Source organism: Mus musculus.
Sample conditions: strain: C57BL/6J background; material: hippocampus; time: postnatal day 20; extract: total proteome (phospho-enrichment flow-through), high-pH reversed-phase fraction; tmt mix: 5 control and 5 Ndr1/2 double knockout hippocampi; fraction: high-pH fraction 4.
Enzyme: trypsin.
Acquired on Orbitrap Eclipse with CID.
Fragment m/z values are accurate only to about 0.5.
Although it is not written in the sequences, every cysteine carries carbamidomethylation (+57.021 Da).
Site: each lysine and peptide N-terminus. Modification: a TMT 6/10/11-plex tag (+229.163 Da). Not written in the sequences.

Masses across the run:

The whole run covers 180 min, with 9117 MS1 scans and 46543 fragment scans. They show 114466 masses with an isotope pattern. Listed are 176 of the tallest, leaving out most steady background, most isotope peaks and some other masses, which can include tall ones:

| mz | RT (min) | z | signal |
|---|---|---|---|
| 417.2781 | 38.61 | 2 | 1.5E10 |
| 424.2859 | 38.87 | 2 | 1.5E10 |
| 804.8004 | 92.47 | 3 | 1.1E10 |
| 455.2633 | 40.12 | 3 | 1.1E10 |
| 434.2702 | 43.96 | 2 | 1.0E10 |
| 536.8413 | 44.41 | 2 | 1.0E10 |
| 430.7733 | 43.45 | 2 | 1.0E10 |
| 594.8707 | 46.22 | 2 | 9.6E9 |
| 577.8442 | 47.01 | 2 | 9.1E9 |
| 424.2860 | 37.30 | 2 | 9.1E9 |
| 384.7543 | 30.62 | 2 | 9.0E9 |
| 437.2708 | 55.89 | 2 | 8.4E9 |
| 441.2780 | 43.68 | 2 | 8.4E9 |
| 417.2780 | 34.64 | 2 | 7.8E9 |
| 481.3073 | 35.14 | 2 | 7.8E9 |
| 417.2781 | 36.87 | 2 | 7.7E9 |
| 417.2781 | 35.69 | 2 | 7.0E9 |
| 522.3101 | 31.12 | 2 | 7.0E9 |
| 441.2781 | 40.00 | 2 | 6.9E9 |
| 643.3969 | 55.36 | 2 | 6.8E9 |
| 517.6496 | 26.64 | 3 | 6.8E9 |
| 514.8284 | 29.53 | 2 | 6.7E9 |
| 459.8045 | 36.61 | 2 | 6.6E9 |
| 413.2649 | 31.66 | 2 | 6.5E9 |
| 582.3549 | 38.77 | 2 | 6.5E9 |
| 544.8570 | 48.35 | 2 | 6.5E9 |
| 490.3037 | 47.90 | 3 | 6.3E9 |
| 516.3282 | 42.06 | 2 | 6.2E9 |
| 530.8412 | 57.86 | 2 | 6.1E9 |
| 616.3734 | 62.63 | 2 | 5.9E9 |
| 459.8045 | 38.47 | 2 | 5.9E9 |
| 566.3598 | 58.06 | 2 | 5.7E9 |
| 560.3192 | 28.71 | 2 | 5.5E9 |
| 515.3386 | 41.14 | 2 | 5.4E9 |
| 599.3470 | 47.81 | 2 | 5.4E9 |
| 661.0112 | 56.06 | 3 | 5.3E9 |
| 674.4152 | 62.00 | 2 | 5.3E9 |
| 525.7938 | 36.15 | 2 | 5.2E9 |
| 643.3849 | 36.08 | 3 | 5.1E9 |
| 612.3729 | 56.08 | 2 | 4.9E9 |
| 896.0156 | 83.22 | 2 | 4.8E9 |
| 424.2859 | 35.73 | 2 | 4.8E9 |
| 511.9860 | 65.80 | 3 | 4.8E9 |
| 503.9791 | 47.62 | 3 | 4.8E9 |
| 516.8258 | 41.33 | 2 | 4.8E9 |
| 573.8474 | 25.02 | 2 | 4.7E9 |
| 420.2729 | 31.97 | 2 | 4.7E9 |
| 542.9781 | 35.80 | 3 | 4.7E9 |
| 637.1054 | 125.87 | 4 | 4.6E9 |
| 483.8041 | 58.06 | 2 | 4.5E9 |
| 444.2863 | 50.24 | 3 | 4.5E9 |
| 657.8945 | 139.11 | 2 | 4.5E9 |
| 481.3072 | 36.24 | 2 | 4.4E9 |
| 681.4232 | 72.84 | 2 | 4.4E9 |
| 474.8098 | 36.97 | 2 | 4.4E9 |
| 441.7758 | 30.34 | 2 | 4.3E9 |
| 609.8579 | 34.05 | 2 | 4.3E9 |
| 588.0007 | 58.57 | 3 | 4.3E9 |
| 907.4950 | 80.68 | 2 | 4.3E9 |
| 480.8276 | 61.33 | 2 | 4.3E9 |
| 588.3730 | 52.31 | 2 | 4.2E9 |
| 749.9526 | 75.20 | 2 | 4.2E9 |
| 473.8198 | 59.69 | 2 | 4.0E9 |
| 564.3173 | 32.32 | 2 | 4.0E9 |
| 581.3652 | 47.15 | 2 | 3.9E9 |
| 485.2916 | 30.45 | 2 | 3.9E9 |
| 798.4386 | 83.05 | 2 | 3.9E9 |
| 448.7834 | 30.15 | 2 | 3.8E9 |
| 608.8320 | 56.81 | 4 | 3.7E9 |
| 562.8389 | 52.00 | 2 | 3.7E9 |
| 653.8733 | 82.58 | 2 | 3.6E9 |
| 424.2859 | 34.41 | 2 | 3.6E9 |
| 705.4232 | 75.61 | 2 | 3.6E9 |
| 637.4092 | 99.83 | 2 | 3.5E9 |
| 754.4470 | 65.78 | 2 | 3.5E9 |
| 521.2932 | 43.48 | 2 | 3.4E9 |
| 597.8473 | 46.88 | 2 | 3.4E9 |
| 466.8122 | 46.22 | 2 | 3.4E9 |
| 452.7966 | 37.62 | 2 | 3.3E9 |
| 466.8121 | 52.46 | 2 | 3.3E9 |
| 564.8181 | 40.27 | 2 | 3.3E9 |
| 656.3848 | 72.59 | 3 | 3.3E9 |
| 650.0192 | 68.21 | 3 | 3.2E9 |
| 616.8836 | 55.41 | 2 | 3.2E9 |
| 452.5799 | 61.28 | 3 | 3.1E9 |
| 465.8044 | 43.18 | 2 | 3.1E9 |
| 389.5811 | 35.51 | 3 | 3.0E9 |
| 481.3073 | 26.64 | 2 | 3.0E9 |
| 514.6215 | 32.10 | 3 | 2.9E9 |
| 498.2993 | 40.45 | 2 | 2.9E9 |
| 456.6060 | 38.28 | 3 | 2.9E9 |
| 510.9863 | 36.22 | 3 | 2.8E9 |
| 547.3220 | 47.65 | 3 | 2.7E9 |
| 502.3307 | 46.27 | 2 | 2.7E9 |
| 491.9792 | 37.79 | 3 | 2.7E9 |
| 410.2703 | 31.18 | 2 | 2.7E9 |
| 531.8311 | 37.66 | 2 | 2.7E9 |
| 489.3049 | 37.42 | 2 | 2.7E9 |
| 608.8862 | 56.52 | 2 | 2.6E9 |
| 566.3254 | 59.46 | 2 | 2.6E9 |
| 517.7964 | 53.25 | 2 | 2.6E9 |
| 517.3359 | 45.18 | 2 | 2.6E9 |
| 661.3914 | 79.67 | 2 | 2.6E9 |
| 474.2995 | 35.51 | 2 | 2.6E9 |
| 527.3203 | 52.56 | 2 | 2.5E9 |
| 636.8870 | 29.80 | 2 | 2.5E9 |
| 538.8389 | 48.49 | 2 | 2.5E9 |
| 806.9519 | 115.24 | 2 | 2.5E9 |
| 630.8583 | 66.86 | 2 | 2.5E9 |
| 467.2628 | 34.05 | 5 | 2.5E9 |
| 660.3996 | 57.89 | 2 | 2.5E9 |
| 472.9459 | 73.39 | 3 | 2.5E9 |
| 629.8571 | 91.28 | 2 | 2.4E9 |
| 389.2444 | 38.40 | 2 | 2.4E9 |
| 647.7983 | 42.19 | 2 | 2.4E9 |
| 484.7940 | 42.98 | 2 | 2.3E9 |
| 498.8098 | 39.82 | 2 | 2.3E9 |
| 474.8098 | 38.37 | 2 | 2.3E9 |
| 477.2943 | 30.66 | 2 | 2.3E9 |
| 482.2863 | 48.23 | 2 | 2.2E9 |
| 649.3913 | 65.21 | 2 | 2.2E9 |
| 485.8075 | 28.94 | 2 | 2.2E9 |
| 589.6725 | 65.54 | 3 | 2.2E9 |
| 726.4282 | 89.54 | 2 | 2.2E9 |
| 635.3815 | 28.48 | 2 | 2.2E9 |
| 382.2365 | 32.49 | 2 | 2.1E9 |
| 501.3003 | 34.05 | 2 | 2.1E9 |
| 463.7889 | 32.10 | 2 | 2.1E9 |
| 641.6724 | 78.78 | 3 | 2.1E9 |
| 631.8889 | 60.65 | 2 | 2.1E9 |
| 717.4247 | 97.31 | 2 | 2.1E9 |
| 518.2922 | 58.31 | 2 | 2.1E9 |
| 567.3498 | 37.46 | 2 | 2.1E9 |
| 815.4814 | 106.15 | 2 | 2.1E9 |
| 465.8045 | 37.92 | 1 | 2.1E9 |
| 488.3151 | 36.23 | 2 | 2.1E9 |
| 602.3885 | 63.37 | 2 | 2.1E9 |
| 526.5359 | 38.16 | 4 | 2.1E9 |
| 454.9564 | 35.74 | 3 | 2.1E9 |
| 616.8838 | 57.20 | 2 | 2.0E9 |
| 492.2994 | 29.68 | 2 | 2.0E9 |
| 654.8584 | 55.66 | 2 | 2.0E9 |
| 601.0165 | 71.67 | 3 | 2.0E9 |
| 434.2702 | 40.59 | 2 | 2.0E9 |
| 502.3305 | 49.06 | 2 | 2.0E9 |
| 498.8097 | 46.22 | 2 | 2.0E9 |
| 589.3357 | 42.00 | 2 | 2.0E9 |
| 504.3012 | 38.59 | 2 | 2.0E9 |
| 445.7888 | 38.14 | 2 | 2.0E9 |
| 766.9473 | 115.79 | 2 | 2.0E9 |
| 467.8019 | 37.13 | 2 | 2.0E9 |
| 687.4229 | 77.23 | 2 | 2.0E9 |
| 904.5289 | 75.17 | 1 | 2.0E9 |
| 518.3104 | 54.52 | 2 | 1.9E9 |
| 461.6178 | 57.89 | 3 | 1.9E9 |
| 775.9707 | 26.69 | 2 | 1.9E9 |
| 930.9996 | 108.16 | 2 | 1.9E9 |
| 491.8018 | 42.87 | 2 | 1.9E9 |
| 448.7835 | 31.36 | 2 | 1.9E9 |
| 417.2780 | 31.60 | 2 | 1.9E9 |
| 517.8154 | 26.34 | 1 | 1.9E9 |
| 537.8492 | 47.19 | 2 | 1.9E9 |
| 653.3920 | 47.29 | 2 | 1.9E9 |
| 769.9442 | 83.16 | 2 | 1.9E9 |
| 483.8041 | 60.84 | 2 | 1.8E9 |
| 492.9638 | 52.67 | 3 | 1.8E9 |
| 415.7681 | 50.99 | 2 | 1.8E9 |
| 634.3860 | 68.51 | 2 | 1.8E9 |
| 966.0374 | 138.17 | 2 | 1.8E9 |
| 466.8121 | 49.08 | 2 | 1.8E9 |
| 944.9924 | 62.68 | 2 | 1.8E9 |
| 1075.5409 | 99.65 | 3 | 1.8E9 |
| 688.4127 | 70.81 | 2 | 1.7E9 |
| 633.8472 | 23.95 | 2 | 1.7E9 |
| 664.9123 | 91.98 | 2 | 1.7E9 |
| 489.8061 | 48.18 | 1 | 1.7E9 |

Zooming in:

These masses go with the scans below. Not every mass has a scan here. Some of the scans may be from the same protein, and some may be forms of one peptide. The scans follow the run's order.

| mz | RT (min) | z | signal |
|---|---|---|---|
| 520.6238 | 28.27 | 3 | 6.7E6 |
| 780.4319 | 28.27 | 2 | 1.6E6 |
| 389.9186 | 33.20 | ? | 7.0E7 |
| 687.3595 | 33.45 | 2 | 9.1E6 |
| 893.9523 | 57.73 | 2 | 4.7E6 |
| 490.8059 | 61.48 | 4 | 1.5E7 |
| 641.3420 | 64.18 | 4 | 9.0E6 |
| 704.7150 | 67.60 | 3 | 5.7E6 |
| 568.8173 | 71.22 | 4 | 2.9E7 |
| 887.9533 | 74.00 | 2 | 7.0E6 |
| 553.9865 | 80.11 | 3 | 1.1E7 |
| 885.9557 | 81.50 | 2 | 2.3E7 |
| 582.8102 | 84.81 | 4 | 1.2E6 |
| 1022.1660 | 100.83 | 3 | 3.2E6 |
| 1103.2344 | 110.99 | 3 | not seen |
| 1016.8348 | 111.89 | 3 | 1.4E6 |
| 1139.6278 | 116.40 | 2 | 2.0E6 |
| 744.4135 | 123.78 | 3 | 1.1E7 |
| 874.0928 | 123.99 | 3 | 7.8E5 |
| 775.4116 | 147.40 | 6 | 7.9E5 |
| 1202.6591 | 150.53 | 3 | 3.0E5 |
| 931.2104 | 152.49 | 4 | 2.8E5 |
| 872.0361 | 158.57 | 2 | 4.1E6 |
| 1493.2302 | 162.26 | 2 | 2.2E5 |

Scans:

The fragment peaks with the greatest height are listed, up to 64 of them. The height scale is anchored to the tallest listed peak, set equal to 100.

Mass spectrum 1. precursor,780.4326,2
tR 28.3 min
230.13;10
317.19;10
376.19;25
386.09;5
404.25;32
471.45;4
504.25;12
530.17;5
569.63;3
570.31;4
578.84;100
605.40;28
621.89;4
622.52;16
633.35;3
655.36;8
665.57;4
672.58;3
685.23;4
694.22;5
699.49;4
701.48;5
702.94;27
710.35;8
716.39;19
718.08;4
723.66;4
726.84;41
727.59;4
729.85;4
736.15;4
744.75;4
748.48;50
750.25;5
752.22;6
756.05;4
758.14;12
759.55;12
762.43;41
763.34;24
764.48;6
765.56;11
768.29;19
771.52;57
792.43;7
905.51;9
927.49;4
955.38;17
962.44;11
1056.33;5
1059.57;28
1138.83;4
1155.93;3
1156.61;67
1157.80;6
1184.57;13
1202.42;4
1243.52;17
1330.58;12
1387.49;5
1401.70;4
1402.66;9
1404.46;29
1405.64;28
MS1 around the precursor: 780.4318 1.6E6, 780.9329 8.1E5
Explained peaks: b1 = 317.19, y1 or a2 = 376.19, b2-18 = 386.09, b2 = 404.25, y2 = 504.25, y7(2+) = 530.17, a4 = 570.31, y8(2+) = 578.84, y3 = 605.40, y9(2+) = 622.52, b5 = 655.36, y4-18 = 750.25, y4 = 768.29, prec-18(2+) = 771.52, b6 = 792.43, y5 = 905.51, a7 = 927.49, b7 = 955.38, y6 = 962.44, b8 = 1056.33, y7 = 1059.57, y8 = 1156.61, y8 13C = 1157.80, b9 = 1184.57, y9 = 1243.52
Leading candidate: SSPPGHYTQK, 99%
Protein: Isoform 2 of OCIA domain-containing protein 1 (Ociad1, Q9CRD0-2) (or a close relative)

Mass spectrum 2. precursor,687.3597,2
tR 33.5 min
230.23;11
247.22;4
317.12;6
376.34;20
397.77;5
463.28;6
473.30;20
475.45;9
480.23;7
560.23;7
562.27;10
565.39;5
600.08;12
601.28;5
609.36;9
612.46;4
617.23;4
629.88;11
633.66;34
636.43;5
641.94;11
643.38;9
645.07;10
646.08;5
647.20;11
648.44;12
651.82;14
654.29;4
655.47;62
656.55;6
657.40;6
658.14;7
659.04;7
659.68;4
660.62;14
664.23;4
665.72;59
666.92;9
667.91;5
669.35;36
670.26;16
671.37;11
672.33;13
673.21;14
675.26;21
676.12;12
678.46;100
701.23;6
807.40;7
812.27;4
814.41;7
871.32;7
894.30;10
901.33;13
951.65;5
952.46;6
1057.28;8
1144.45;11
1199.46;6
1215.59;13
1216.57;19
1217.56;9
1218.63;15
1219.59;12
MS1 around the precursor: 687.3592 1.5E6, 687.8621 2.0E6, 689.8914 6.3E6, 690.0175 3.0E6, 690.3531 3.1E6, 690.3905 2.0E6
Explained peaks: b1 = 317.12, y1 = 376.34, y2 = 473.30, b2 = 480.23, y3 = 560.23, y4 = 647.20, prec-18(2+) = 678.46, y5 = 807.40, b5 = 814.41, y6 = 894.30, b6 = 901.33, y7 = 1057.28
Leading candidate: SYSCSSPK, 99%
Protein: Rho guanine nucleotide exchange factor 28 (Arhgef28, P97433)

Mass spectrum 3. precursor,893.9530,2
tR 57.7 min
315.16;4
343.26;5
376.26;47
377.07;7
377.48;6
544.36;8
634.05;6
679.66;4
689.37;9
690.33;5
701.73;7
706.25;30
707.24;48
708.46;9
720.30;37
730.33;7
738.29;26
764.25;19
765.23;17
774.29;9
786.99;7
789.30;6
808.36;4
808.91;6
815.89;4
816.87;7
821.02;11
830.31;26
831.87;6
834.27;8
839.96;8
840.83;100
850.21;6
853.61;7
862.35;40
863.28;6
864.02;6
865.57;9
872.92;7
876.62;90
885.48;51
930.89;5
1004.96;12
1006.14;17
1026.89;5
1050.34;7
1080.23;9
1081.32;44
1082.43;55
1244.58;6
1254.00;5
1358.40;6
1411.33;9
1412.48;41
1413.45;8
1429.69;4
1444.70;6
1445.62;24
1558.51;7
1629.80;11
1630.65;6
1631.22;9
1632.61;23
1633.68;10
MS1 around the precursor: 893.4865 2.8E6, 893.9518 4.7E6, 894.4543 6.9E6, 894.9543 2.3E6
Explained peaks: a1 = 315.16, b1 = 343.26, y1 = 376.26, y1 13C = 377.07, b3 = 544.36, b4-18 = 689.37, y4 = 706.25, b4 = 707.24, b5 = 764.25, y5 = 821.02, y7 = 1080.23, b7 = 1081.32, b10 = 1411.33
Leading candidate: ISNYGW[Oxidation]DQSDK, 90%
Protein: Calcyclin-binding protein (Cacybp, Q9CXW3)

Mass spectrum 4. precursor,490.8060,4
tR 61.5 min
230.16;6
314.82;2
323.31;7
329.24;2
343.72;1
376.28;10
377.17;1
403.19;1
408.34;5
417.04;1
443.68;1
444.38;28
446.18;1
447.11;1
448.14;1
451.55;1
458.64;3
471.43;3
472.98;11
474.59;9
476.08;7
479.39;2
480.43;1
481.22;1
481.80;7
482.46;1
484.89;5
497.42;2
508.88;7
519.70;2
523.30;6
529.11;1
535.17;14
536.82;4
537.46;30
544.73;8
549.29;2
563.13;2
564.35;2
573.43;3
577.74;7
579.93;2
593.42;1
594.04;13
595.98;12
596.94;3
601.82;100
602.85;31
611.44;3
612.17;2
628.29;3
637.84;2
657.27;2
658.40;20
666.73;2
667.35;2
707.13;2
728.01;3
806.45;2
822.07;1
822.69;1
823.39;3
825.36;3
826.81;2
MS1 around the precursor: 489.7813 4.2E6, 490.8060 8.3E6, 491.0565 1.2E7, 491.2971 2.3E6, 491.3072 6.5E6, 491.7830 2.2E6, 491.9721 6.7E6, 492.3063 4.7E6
Explained peaks: y1 = 376.28, y1 13C = 377.17, b3(2+) = 408.34, y5(2+) = 444.38, y2-18 = 471.43, b4(2+) = 472.98, y6(2+) = 508.88, b5(2+) = 537.46, y9(3+) = 544.73, y7(2+) = 573.43, b6(2+) = 594.04, y8(2+) = 637.84, b7(2+) or a2 = 658.40
Leading candidate: VKEEEIERLK, 99%
Protein: Homer protein homolog 1 (Homer1, Q9Z2Y3)

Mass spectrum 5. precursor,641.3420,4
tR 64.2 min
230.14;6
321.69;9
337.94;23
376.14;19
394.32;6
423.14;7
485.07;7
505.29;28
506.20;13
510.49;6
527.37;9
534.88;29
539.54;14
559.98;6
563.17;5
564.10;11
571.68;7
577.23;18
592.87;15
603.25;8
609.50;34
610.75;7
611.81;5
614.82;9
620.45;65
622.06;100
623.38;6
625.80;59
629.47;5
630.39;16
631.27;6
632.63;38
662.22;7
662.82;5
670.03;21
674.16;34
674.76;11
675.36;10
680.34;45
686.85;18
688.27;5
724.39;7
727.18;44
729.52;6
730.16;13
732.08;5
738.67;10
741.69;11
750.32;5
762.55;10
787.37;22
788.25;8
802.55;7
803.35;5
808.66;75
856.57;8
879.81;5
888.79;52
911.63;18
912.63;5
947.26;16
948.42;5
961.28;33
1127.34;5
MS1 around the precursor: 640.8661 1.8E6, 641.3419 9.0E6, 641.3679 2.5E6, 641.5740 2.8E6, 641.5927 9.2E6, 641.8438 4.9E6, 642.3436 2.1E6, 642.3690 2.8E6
Explained peaks: y3(2+) = 321.69, y1 = 376.14, y2 = 505.29, y11(3+) = 539.54, y12(3+) = 592.87, y8(2+) = 620.45, y13(3+) = 630.39, y9(2+) = 670.03, b5 = 674.16, b16(3+) = 686.85, y4-17 = 724.39, y10(2+) = 727.18, b6 = 787.37, b6 13C = 788.25, y11(2+) = 808.66, y12(2+) = 888.79, b14(2+) = 911.63, b7 = 947.26, b7 13C = 948.42, b15(2+) = 961.28
Leading candidate: GATTNICYNVLDRNVHEK, 99%
Protein: Acetyl-coenzyme A synthetase, cytoplasmic (Acss2, Q9QXG4)

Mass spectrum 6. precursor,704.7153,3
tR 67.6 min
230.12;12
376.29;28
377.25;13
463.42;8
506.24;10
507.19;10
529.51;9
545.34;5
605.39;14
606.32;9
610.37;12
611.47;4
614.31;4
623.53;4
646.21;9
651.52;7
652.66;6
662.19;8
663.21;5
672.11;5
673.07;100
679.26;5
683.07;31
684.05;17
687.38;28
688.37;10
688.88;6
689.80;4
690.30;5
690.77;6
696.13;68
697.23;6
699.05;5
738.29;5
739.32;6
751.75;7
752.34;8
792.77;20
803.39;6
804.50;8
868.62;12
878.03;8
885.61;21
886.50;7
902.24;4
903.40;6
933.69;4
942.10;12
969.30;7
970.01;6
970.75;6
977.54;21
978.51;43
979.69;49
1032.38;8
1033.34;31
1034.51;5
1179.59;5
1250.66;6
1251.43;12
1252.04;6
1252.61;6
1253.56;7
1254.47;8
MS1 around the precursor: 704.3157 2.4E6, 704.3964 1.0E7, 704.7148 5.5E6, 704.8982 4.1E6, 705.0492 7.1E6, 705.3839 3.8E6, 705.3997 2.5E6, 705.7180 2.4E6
Explained peaks: y1 = 376.29, y2 = 463.42, b3 = 529.51, y3 = 610.37, y3 13C = 611.47, b11(2+) = 687.38, y12(2+) = 792.77, y5 = 868.62, y14(2+) = 885.61
Leading candidate: LGEGNSSITREEFSK, 99%
Protein: Sorting nexin-32 (Snx32, Q80ZJ7)

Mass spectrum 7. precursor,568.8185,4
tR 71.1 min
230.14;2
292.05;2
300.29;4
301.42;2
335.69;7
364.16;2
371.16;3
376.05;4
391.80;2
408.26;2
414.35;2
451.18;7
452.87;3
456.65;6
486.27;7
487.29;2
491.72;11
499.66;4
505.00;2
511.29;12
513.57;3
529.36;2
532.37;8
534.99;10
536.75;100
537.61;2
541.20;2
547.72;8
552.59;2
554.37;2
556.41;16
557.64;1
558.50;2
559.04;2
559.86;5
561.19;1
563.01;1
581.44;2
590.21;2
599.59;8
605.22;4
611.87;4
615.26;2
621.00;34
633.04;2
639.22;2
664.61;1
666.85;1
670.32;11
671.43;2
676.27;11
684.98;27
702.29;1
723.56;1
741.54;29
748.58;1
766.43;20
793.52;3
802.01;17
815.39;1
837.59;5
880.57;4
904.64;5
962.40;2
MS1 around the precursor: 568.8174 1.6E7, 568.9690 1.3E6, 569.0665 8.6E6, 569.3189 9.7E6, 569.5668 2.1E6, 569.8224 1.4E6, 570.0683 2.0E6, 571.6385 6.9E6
Explained peaks: y4(2+) = 391.80, b2 = 486.27, b2 13C = 487.29, y2 = 513.57, y11(3+) = 534.99, y7(2+) = 556.41, b3 = 599.59, y8(2+) = 621.00, b4 = 670.32, b4 13C = 671.43, y9-18(2+) or y9-17(2+) = 676.27, y9(2+) = 684.98, b5 = 741.54, y10(2+) = 766.43, y11(2+) = 802.01, y12(2+) = 837.59, b13(2+) = 880.57, b6 = 904.64
Leading candidate: QQLAAYQEEAERLHK, 99%
Protein: Homer protein homolog 1 (Homer1, Q9Z2Y3)

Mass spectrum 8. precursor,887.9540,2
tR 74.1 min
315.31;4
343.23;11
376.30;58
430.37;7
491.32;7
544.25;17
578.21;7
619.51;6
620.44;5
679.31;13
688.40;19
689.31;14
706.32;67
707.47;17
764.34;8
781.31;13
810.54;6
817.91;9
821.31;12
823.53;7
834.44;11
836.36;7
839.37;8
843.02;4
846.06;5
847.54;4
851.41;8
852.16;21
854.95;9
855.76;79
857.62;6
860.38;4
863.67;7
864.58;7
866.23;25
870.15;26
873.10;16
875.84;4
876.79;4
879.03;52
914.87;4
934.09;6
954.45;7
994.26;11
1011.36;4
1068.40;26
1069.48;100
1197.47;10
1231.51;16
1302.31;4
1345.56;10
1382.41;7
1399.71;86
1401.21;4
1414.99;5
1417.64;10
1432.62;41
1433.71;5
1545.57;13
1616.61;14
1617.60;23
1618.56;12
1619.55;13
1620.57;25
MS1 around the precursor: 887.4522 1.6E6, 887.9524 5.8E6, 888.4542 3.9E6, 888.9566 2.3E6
Compared with scan 3, this peptide measures about 12.00 Da lighter. The peaks in common include that scan's b1, b3, b5, y1, y4 and y5. Moved by the same mass: scan 3's b7 to 1069.48, b10 to 1399.71, y7 to 1068.40.
Explained peaks: a1 = 315.31, b1 = 343.23, y1 = 376.30, b2 = 430.37, y2 = 491.32, b3 = 544.25, y3 = 578.21, a4 = 679.31, y4-18 = 688.40, y4 = 706.32, b5 = 764.34, y5 = 821.31, prec-18(2+) = 879.03, b6 = 954.45, y6 = 1011.36, y7 = 1068.40, b7 = 1069.48, b8 = 1197.47, y8 = 1231.51, y9 = 1345.56, b10 = 1399.71, y10 = 1432.62, y10 13C = 1433.71
Leading candidate: ISNYGW[Trp->Kynurenin]DQSDK, 90%
Protein: Calcyclin-binding protein (Cacybp, Q9CXW3)

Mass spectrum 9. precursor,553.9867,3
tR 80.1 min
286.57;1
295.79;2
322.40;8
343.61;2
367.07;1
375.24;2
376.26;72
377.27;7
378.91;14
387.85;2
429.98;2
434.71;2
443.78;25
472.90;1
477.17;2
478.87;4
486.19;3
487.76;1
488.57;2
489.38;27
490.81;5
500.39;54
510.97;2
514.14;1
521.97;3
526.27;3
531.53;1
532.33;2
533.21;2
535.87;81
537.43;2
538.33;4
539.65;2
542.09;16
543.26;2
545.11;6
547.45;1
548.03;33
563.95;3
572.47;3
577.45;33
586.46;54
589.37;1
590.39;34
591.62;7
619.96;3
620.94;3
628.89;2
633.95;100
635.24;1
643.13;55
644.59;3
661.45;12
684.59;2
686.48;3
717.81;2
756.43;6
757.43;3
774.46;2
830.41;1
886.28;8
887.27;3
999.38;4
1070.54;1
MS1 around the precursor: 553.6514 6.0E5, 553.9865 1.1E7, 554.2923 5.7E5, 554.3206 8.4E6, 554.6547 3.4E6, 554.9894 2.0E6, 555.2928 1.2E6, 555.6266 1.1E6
Explained peaks: y1 = 376.26, y1 13C = 377.27, y5-18(2+) = 378.91, b5-18(2+) = 434.71, y7-18(2+) = 478.87, y2 = 489.38, b6(2+) = 500.39, b7(2+) = 535.87, prec-18(3+) = 548.03, y3-18 = 572.47, b8-18(2+) = 577.45, b8(2+) = 586.46, y3 = 590.39, b9-18(2+) = 633.95, b9(2+) = 643.13, y4 = 661.45, b3 = 686.48, b5 = 886.28, b5 13C = 887.27, b6 = 999.38, b7 = 1070.54
Leading candidate: HW[Trp->Kynurenin]EAELATLK, 85% / another sequence or form, 15%
Protein: Homer protein homolog 1 (Homer1, Q9Z2Y3)

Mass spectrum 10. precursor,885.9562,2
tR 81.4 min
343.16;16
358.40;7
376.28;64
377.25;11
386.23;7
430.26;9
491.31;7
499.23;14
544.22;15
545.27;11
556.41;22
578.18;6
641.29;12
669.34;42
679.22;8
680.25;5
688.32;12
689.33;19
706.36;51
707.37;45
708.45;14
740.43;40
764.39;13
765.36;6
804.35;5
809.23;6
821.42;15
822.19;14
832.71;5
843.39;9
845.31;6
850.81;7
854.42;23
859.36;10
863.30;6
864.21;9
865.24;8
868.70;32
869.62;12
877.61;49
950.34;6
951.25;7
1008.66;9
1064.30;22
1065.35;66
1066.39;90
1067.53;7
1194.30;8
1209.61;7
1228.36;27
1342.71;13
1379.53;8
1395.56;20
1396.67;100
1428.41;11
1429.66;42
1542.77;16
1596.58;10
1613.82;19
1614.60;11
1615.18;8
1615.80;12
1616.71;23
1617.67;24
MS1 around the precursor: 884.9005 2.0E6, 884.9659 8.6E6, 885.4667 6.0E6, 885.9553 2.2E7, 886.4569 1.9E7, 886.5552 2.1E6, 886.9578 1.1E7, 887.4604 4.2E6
Relative to scan 8, the neutral mass is about 4.00 Da lighter. Recurring here: scan 8's b2, b3, b5, y1, y2, y3, y4 and y5. Moved by the same mass: scan 8's b6 to 950.34, b7 to 1065.35, b10 to 1395.56, y7 to 1064.30, y10 to 1428.41.
Explained peaks: b1 = 343.16, y1 = 376.28, y1 13C = 377.25, b2 = 430.26, y2 = 491.31, b3 = 544.22, y3 = 578.18, a4 = 679.22, y4-18 = 688.32, b4-18 or y4-17 = 689.33, y4 = 706.36, b5 = 764.39, b5 13C = 765.36, y5-17 = 804.35, y5 = 821.42, b6 = 950.34, y7 = 1064.30, b7 = 1065.35, y8-18 = 1209.61, b10 = 1395.56, y10 = 1428.41
Leading candidate: ISNYGWDQSDK, 99%
Protein: Calcyclin-binding protein (Cacybp, Q9CXW3)

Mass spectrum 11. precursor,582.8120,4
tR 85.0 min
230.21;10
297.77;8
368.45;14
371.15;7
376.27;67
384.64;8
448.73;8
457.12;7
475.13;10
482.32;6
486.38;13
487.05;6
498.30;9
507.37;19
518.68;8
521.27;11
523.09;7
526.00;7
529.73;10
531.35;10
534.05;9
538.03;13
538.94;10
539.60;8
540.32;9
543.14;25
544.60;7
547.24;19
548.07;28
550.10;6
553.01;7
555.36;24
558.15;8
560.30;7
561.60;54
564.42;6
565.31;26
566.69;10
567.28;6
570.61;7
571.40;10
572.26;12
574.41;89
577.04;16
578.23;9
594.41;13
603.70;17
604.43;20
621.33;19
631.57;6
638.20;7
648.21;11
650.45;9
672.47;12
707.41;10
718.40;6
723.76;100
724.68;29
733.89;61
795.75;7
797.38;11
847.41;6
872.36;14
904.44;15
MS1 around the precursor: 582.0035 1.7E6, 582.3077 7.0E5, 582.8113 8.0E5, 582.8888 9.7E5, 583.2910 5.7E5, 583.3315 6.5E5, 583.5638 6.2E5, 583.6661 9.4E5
Explained peaks: y6(2+) = 368.45, y12(3+) = 448.73, b4-18 = 540.32, y10(2+) = 547.24, b4 = 558.15, b9(2+) = 561.60, y11(2+) = 603.70, y5 = 648.21, y12(2+) = 672.47, y6-17 = 718.40, b14(2+) = 797.38, b7 = 872.36
Leading candidate: LSGAQADLHIGEGDSIRFGR, 99%
Protein: Persulfide dioxygenase ETHE1, mitochondrial (Ethe1, Q9DCM0)

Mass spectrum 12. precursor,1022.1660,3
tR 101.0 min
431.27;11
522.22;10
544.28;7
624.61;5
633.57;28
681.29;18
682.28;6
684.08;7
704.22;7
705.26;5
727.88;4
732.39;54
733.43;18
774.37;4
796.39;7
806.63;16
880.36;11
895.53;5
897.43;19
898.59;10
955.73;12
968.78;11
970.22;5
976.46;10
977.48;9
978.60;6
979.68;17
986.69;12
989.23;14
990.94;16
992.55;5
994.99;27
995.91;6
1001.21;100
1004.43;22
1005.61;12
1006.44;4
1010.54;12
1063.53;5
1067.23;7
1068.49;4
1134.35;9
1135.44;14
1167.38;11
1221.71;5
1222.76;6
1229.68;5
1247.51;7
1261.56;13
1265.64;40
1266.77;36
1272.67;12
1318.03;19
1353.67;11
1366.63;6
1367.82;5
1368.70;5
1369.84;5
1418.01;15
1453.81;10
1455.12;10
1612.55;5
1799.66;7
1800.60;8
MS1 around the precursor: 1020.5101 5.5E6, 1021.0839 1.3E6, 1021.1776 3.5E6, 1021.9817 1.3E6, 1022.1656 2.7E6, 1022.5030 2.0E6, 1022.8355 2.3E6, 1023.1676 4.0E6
Explained peaks: y4 = 431.27, b2 = 522.22, y5 = 544.28, y12(2+) = 633.57, y6 = 681.29, y6 13C = 682.28, y13(2+) = 684.08, b4 = 732.39, b4 13C = 733.43, y7 = 796.39, y8-17 = 880.36, y8 = 897.43, y8 13C = 898.59, b6 = 976.46, b16-18(2+) or b16-17(2+) = 990.94, y19(2+) = 1001.21, y9 = 1010.54, b7 = 1063.53, b19(2+) = 1135.44, y22(2+) = 1167.38, b9 = 1221.71, b21(2+) = 1261.56, y12 = 1265.64, y12 13C = 1266.77, b22(2+) = 1318.03, y13 = 1366.63, y13 13C = 1367.82, b10 = 1368.70, b10 13C = 1369.84, y14 = 1453.81
Leading candidate: YEPIPFSASM[Oxidation]NESTPTGITDHIAQGR, 99%
Protein: a variant or close relative of Isoform 2 of OCIA domain-containing protein 1 (Ociad1, Q9CRD0-2)

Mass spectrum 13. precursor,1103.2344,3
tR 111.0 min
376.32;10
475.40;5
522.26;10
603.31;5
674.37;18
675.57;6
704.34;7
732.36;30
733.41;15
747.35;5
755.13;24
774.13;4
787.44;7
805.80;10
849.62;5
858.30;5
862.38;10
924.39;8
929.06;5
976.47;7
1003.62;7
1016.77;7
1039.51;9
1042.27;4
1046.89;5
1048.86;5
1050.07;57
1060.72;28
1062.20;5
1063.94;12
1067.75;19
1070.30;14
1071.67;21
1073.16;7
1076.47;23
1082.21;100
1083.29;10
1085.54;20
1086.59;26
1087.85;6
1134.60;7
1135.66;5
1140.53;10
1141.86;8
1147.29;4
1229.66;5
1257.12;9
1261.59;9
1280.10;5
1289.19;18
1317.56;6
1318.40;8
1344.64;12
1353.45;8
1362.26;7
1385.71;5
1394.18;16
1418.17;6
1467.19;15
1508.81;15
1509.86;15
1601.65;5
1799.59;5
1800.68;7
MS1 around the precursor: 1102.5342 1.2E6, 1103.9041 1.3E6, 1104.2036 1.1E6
Explained peaks: y1 = 376.32, y2 = 475.40, b2 = 522.26, y3 = 603.31, y4 = 674.37, a4 = 704.34, b4 = 732.36, b4 13C = 733.41, y12(2+) = 755.13, y5 = 787.44, y13(2+) = 805.80, b6 = 976.47, y7 = 1039.51, b8 = 1134.60, b8 13C = 1135.66, y8 = 1140.53, b21(2+) = 1261.59, b22(2+) = 1317.56, y24(2+) = 1394.18, b25(2+) = 1467.19, y12 = 1508.81, y12 13C = 1509.86
Leading candidate: YEPIPFSASM[Oxidation]NESTPTGITDHIAQVK, 99%
Protein: Isoform 2 of OCIA domain-containing protein 1 (Ociad1, Q9CRD0-2)

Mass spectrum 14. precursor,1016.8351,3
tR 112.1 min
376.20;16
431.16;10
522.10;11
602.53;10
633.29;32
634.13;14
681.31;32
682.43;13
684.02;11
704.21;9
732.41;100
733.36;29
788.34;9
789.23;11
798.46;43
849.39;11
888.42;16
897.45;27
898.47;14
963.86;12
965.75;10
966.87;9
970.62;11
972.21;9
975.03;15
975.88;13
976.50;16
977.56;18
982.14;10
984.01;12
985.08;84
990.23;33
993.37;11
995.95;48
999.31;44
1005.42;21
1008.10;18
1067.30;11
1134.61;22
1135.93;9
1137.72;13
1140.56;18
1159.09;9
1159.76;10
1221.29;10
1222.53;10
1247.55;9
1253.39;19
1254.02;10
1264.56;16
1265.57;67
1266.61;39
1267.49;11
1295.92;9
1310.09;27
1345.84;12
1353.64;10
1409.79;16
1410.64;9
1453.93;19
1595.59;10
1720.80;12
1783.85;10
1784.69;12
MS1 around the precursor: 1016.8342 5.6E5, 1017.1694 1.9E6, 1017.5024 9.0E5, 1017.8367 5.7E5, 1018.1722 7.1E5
Compared with scan 12, the neutral mass is about 15.99 Da lighter. Shared peaks include that scan's b4, b6, y4, y6, y8, y12 and y13(2+). Shifted by that mass, divided by the ion's charge: scan 12's b21(2+) to 1253.39, b22(2+) to 1310.09, y19(2+) to 993.37, y22(2+) to 1159.09.
Explained peaks: y4 = 431.16, y12(2+) or y18-18(3+) = 633.29, y6 = 681.31, y6 13C = 682.43, y13(2+) = 684.02, b4 = 732.41, b4 13C = 733.36, b12(2+) = 798.46, y16(2+) = 849.39, y8 = 897.45, y8 13C = 898.47, b6 = 976.50, y19(2+) = 993.37, b8 = 1134.61, y22(2+) = 1159.09, y12-18 = 1247.55, b21(2+) = 1253.39, y24(2+) = 1264.56, y12 = 1265.57, y12 13C = 1266.61, b22(2+) = 1310.09, b14 = 1783.85, b14 13C = 1784.69
Leading candidate: YEPIPFSASMNESTPTGITDHIAQGR, 99%
Protein: a variant or close relative of Isoform 2 of OCIA domain-containing protein 1 (Ociad1, Q9CRD0-2)

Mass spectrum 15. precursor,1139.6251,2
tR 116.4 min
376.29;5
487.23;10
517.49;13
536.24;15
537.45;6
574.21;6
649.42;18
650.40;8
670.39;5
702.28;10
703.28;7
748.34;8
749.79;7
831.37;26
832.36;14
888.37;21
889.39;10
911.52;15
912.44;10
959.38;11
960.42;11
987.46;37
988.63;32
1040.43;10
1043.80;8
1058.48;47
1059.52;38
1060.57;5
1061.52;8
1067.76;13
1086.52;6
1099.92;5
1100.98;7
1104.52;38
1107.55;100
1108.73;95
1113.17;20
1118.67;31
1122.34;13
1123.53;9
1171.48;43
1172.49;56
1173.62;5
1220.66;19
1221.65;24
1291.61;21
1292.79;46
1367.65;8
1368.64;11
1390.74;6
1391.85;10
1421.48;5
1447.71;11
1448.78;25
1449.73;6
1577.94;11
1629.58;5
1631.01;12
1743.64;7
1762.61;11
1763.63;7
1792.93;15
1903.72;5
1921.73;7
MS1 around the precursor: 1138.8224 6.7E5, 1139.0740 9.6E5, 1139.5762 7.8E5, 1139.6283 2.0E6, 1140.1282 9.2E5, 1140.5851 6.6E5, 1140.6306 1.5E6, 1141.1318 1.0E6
Explained peaks: y1 = 376.29, b2 = 487.23, y2 = 536.24, b3 = 574.21, y3 = 649.42, y3 13C = 650.40, b4 = 702.28, y4 = 748.34, b5 = 831.37, b5 13C = 832.36, b6 = 888.37, b6 13C = 889.39, y5 = 911.52, y5 13C = 912.44, a7 = 959.38, b7 = 987.46, b8-18 = 1040.43, b8 = 1058.48, b8 13C = 1059.52, y7 = 1107.55, b9 = 1171.48, y8 = 1220.66, y9 = 1291.61, b11 = 1367.65, y10 = 1390.74, y11 = 1447.71
Leading candidate: QESQEGVALPVYVICK, 99%
Protein: Adenylyltransferase and sulfurtransferase MOCS3 (Mocs3, A2BDX3)

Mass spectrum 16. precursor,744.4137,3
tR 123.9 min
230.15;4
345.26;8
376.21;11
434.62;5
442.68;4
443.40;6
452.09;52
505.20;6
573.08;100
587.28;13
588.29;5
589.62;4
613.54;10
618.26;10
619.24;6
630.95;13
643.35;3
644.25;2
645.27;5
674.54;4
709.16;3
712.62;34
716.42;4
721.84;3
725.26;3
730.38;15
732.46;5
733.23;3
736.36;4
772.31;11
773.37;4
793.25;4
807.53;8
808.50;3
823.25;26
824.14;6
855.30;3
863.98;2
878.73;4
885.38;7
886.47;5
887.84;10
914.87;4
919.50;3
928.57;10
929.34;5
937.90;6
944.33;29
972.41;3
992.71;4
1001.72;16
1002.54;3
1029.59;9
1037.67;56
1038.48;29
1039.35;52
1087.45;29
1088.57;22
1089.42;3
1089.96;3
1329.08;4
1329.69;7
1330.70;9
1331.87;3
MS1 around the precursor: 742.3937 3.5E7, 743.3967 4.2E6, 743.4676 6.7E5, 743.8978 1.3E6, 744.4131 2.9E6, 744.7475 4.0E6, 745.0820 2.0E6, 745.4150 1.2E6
Explained peaks: b1 = 345.26, y1 = 376.21, y5(2+) = 452.09, y2 = 505.20, y7(2+) = 573.08, b3 = 587.28, b3 13C = 588.29, y3 = 618.26, y10(2+) = 730.38, b5 = 772.31, b5 13C = 773.37, b12(2+) = 807.53, y12(2+) = 823.25, b13(2+) = 863.98, b6 = 885.38, y13(2+) = 887.84, b14-18(2+) = 919.50, b14(2+) = 928.57, y14(2+) = 944.33, b7 = 972.41, b8 = 1087.45, b8 13C = 1088.57
Leading candidate: DLEGQLSDLEQRLEK, 99%
Protein: Homer protein homolog 1 (Homer1, Q9Z2Y3)

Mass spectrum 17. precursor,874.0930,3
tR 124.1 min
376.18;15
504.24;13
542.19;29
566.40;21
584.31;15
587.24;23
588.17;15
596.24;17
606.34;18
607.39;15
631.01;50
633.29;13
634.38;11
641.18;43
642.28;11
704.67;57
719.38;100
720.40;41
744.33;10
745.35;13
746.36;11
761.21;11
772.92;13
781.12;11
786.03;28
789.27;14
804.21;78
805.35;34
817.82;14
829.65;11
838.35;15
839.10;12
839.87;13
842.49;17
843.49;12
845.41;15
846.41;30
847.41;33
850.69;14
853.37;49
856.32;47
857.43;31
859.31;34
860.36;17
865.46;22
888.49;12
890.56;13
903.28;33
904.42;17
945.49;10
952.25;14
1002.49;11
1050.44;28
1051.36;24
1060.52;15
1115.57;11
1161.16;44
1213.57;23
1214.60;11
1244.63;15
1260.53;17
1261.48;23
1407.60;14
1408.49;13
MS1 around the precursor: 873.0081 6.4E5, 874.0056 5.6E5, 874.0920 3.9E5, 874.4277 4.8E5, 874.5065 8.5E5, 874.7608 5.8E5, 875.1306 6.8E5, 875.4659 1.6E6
Explained peaks: y5 = 584.31, b3 = 606.34, y6 = 641.18, y6 13C = 642.28, b10(2+) = 704.67, b4 = 719.38, b4 13C = 720.40, y12(2+) = 745.35, y13(2+) = 781.12, b11(2+) = 786.03, y7 = 804.21, y7 13C = 805.35, y14(2+) = 838.35, b12(2+) = 859.31, y8 = 903.28, y8 13C = 904.42, b6 = 945.49, y9 = 1050.44, b7 = 1060.52, y10 = 1213.57, y10 13C = 1214.60, b9 = 1260.53, b10 = 1407.60, b10 13C = 1408.49
Leading candidate: NVYLPEDAEFYFVYGGSHQR, 99%
Protein: Rho guanine nucleotide exchange factor 28 (Arhgef28, P97433)

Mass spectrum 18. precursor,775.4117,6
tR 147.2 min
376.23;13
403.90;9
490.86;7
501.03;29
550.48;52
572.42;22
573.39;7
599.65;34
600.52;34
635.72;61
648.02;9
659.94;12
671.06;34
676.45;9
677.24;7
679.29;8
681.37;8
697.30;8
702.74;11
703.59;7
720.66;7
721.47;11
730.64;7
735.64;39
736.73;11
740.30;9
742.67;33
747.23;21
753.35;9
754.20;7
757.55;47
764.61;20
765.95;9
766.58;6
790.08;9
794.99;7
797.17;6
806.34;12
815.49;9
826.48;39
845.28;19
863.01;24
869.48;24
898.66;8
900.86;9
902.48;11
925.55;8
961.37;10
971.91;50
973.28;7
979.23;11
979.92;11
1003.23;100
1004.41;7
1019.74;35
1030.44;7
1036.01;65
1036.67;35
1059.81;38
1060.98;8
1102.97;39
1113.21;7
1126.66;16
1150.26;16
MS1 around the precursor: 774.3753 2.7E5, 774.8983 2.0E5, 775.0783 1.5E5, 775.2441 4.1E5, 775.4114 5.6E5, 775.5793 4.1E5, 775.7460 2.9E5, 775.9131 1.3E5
Explained peaks: y1 = 376.23, y5(2+) = 403.90, y7(2+) = 501.03, y8(2+) = 550.48, y3 = 572.42, y10(2+) = 635.72, y11(2+) = 671.06, y12(2+) = 735.64, y21(3+) = 797.17, y5 = 806.34, b5-18 = 815.49, y22(3+) = 826.48, y23(3+) = 869.48, y24(3+) = 902.48, y6-18 = 925.55, b16(2+) = 971.91, b27(3+) = 1036.01, b28(3+) = 1059.81, b29(3+) or y19(2+) = 1102.97, b31(3+) = 1150.26
Leading candidate: IDDM[Oxidation]LNVSGHLLSTAEVESALVEHEAVAEAAVVGHPHPVK at M+2, 80% / IDDMLNVSGH[Oxidation]LLSTAEVESALVEHEAVAEAAVVGHPHPVK at M+2, 15%
Same sequence; the site is what is uncertain.
Protein: Acetyl-coenzyme A synthetase, cytoplasmic (Acss2, Q9QXG4)

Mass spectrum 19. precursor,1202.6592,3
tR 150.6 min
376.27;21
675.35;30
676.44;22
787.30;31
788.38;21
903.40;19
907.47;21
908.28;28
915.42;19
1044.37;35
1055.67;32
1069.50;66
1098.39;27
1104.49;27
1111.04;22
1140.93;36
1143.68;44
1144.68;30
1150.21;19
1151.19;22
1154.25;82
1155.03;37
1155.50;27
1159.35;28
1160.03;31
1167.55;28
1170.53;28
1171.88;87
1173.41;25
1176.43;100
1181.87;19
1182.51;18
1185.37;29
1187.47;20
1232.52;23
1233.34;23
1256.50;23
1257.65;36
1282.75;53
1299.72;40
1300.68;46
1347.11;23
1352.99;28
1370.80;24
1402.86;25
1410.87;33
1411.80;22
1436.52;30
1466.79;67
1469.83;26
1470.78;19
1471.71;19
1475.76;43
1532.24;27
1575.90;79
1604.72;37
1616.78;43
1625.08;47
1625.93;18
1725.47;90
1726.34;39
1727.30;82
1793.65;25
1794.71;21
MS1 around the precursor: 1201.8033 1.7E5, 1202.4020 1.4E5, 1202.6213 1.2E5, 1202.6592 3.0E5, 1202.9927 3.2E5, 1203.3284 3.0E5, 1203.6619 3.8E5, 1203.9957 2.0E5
Explained peaks: y1 = 376.27, y3 = 675.35, b5 = 787.30, y5 = 903.40, b13(2+) = 907.47, b6 = 915.42, b7 = 1044.37, b16(2+) = 1069.50, b8 = 1143.68, b8 13C = 1144.68, b18(2+) = 1154.25, y19(2+) = 1232.52, b9 = 1256.50, y9 = 1299.72, y11 = 1469.83, y11 13C = 1470.78
Leading candidate: EVSLEQEVLLQCRPPEGIPVAEVEWLK, 90%
Protein: Netrin receptor UNC5C (Unc5c, O08747)

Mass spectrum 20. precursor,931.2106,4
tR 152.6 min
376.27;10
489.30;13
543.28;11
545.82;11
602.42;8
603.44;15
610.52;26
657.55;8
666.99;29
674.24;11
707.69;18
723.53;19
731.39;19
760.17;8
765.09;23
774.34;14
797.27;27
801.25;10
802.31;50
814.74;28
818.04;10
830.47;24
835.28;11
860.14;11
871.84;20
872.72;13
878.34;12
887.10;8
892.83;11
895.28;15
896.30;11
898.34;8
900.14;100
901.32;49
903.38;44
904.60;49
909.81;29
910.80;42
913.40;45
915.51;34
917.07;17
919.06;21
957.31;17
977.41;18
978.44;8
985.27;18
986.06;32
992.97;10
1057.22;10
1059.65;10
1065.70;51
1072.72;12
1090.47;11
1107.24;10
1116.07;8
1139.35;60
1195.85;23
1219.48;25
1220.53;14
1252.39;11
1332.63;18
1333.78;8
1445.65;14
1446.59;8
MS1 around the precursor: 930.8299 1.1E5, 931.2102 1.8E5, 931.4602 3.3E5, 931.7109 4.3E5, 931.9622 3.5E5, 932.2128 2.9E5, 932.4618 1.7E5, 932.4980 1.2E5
Explained peaks: y1 = 376.27, y6(2+) = 543.28, y17(3+) = 760.17, y10(2+) = 765.09, b5-18 = 830.47, y19(3+) = 835.28, y20(3+) = 878.34, y13(2+) = 900.14, y14(2+) = 957.31, b6 = 977.41, b6 13C = 978.44, y16(2+) = 1065.70, b7 = 1090.47, y17(2+) = 1139.35, y18(2+) or b19-18(2+) = 1195.85, b8 = 1219.48, b8 13C = 1220.53, y19(2+) = 1252.39, b9 = 1332.63, b9 13C = 1333.78, b10 = 1445.65, b10 13C = 1446.59
Leading candidate: IFDENELELLM[Oxidation]CGLGDVDVNDWREHTK, 99%
Protein: E3 ubiquitin-protein ligase NEDD4 (Nedd4, P46935)

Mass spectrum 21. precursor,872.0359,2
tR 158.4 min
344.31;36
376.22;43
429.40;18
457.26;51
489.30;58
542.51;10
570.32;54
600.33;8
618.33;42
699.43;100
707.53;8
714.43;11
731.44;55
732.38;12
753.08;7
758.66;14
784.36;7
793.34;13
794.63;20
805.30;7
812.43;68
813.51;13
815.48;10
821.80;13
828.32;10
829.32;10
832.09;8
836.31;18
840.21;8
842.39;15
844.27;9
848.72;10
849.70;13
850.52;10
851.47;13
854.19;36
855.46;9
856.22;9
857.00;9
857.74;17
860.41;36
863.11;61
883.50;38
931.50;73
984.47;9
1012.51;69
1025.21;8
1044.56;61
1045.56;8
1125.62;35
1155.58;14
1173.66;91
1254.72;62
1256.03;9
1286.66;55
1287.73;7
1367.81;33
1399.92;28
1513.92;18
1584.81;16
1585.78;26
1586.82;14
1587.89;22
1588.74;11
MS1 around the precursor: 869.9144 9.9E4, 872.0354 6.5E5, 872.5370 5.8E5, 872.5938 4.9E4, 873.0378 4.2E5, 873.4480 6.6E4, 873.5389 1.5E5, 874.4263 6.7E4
Explained peaks: b1 = 344.31, y1 = 376.22, a2 = 429.40, b2 = 457.26, y2 = 489.30, b3 = 570.32, y3-18 = 600.33, y3 = 618.33, b4 = 699.43, y4-17 = 714.43, y4 = 731.44, y4 13C = 732.38, a5 = 784.36, b5 = 812.43, b5 13C = 813.51, y5-18 = 842.39, a6 = 855.46, y5 = 860.41, prec-18(2+) = 863.11, b6 = 883.50, y6 = 931.50, b7 = 1012.51, y7 = 1044.56, y7 13C = 1045.56, b8 = 1125.62, y8-18 = 1155.58, y8 = 1173.66, b9 = 1254.72, y9 = 1286.66, y9 13C = 1287.73, b10 = 1367.81, y10 = 1399.92
Leading candidate: NLIELAELELK, 99%
Protein: Sorting nexin-32 (Snx32, Q80ZJ7)

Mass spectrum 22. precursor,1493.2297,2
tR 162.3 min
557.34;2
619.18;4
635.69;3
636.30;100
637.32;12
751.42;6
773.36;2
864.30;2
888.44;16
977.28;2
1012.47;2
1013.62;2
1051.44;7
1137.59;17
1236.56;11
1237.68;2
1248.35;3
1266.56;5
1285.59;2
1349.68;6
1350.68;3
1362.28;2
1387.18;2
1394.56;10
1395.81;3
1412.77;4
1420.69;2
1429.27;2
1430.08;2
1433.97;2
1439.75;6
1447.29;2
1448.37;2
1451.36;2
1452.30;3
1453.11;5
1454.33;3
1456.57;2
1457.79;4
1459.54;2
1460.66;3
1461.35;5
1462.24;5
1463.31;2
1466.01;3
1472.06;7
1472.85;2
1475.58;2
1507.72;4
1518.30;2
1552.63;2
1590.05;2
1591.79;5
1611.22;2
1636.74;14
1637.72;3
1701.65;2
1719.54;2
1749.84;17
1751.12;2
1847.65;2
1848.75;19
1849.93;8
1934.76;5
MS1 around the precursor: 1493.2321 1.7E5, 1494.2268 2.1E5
Explained peaks: b3 = 557.34, y5-17 = 619.18, y5 = 636.30, y5 13C = 637.32, y6 = 751.42, b5 = 773.36, b6 = 888.44, b7 = 1051.44, y9 = 1137.59, y10 = 1236.56, y10 13C = 1237.68, b9 = 1266.56, y11 = 1349.68, y11 13C = 1350.68, b10 = 1394.56, y12-18 = 1460.66, b11 = 1507.72, y13 = 1591.79, b12 = 1636.74, b12 13C = 1637.72, b13 = 1749.84, b14 = 1848.75, b14 13C = 1849.93
Leading candidate: VVESEDYSQQLEIVCLIDPGCFR, 99%
Protein: Ribosome maturation protein SBDS (Sbds, P70122)

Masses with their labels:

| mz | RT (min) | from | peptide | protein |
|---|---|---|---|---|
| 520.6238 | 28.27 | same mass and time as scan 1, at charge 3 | SSPPGHYTQK | Ociad1 (or a close relative) |
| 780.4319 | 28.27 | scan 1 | SSPPGHYTQK | Ociad1 (or a close relative) |
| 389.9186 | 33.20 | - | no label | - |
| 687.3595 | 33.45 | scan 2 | SYSCSSPK | Arhgef28 |
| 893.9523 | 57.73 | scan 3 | ISNYGW[Oxidation]DQSDK | Cacybp |
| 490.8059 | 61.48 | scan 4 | VKEEEIERLK | Homer1 |
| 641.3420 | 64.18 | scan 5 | GATTNICYNVLDRNVHEK | Acss2 |
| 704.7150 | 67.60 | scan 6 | LGEGNSSITREEFSK | Snx32 |
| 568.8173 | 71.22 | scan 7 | QQLAAYQEEAERLHK | Homer1 |
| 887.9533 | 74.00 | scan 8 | ISNYGW[Trp->Kynurenin]DQSDK | Cacybp |
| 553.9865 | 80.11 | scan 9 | HW[Trp->Kynurenin]EAELATLK | Homer1 |
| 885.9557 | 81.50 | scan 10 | ISNYGWDQSDK | Cacybp |
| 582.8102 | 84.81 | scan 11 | LSGAQADLHIGEGDSIRFGR | Ethe1 |
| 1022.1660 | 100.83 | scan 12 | YEPIPFSASM[Oxidation]NESTPTGITDHIAQGR | a variant or close relative of Ociad1 |
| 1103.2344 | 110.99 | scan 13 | YEPIPFSASM[Oxidation]NESTPTGITDHIAQVK | Ociad1 |
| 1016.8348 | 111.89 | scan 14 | YEPIPFSASMNESTPTGITDHIAQGR | a variant or close relative of Ociad1 |
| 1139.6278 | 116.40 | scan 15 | QESQEGVALPVYVICK | Mocs3 |
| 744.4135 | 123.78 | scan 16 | DLEGQLSDLEQRLEK | Homer1 |
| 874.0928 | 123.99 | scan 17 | NVYLPEDAEFYFVYGGSHQR | Arhgef28 |
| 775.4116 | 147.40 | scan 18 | IDDM[Oxidation]LNVSGHLLSTAEVESALVEHEAVAEAAVVGHPHPVK at M+2 (site uncertain) | Acss2 |
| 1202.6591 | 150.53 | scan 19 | EVSLEQEVLLQCRPPEGIPVAEVEWLK | Unc5c |
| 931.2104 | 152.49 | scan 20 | IFDENELELLM[Oxidation]CGLGDVDVNDWREHTK | Nedd4 |
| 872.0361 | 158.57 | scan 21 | NLIELAELELK | Snx32 |
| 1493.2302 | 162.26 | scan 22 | VVESEDYSQQLEIVCLIDPGCFR | Sbds |

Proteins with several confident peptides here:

- Scans 1, 12, 13 and 14: 3 peptides of Isoform 2 of OCIA domain-containing protein 1 (Ociad1, Q9CRD0-2) or of its close relatives.
- Scans 2 and 17: 2 peptides of Rho guanine nucleotide exchange factor 28 (Arhgef28, P97433). These scans cover residues 23-42 and 555-562 of its 1700 residues.
- Scans 4, 7, 9 and 16: 4 peptides of Homer protein homolog 1 (Homer1, Q9Z2Y3). These scans cover residues 194-203, 225-239, 274-283 and 312-326 of its 366 residues.
- Scans 5 and 18: 2 peptides of Acetyl-coenzyme A synthetase, cytoplasmic (Acss2, Q9QXG4). These scans cover residues 98-115 and 568-607 of its 701 residues.
- Scans 6 and 21: 2 peptides of Sorting nexin-32 (Snx32, Q80ZJ7). These scans cover residues 105-119 and 374-384 of its 404 residues.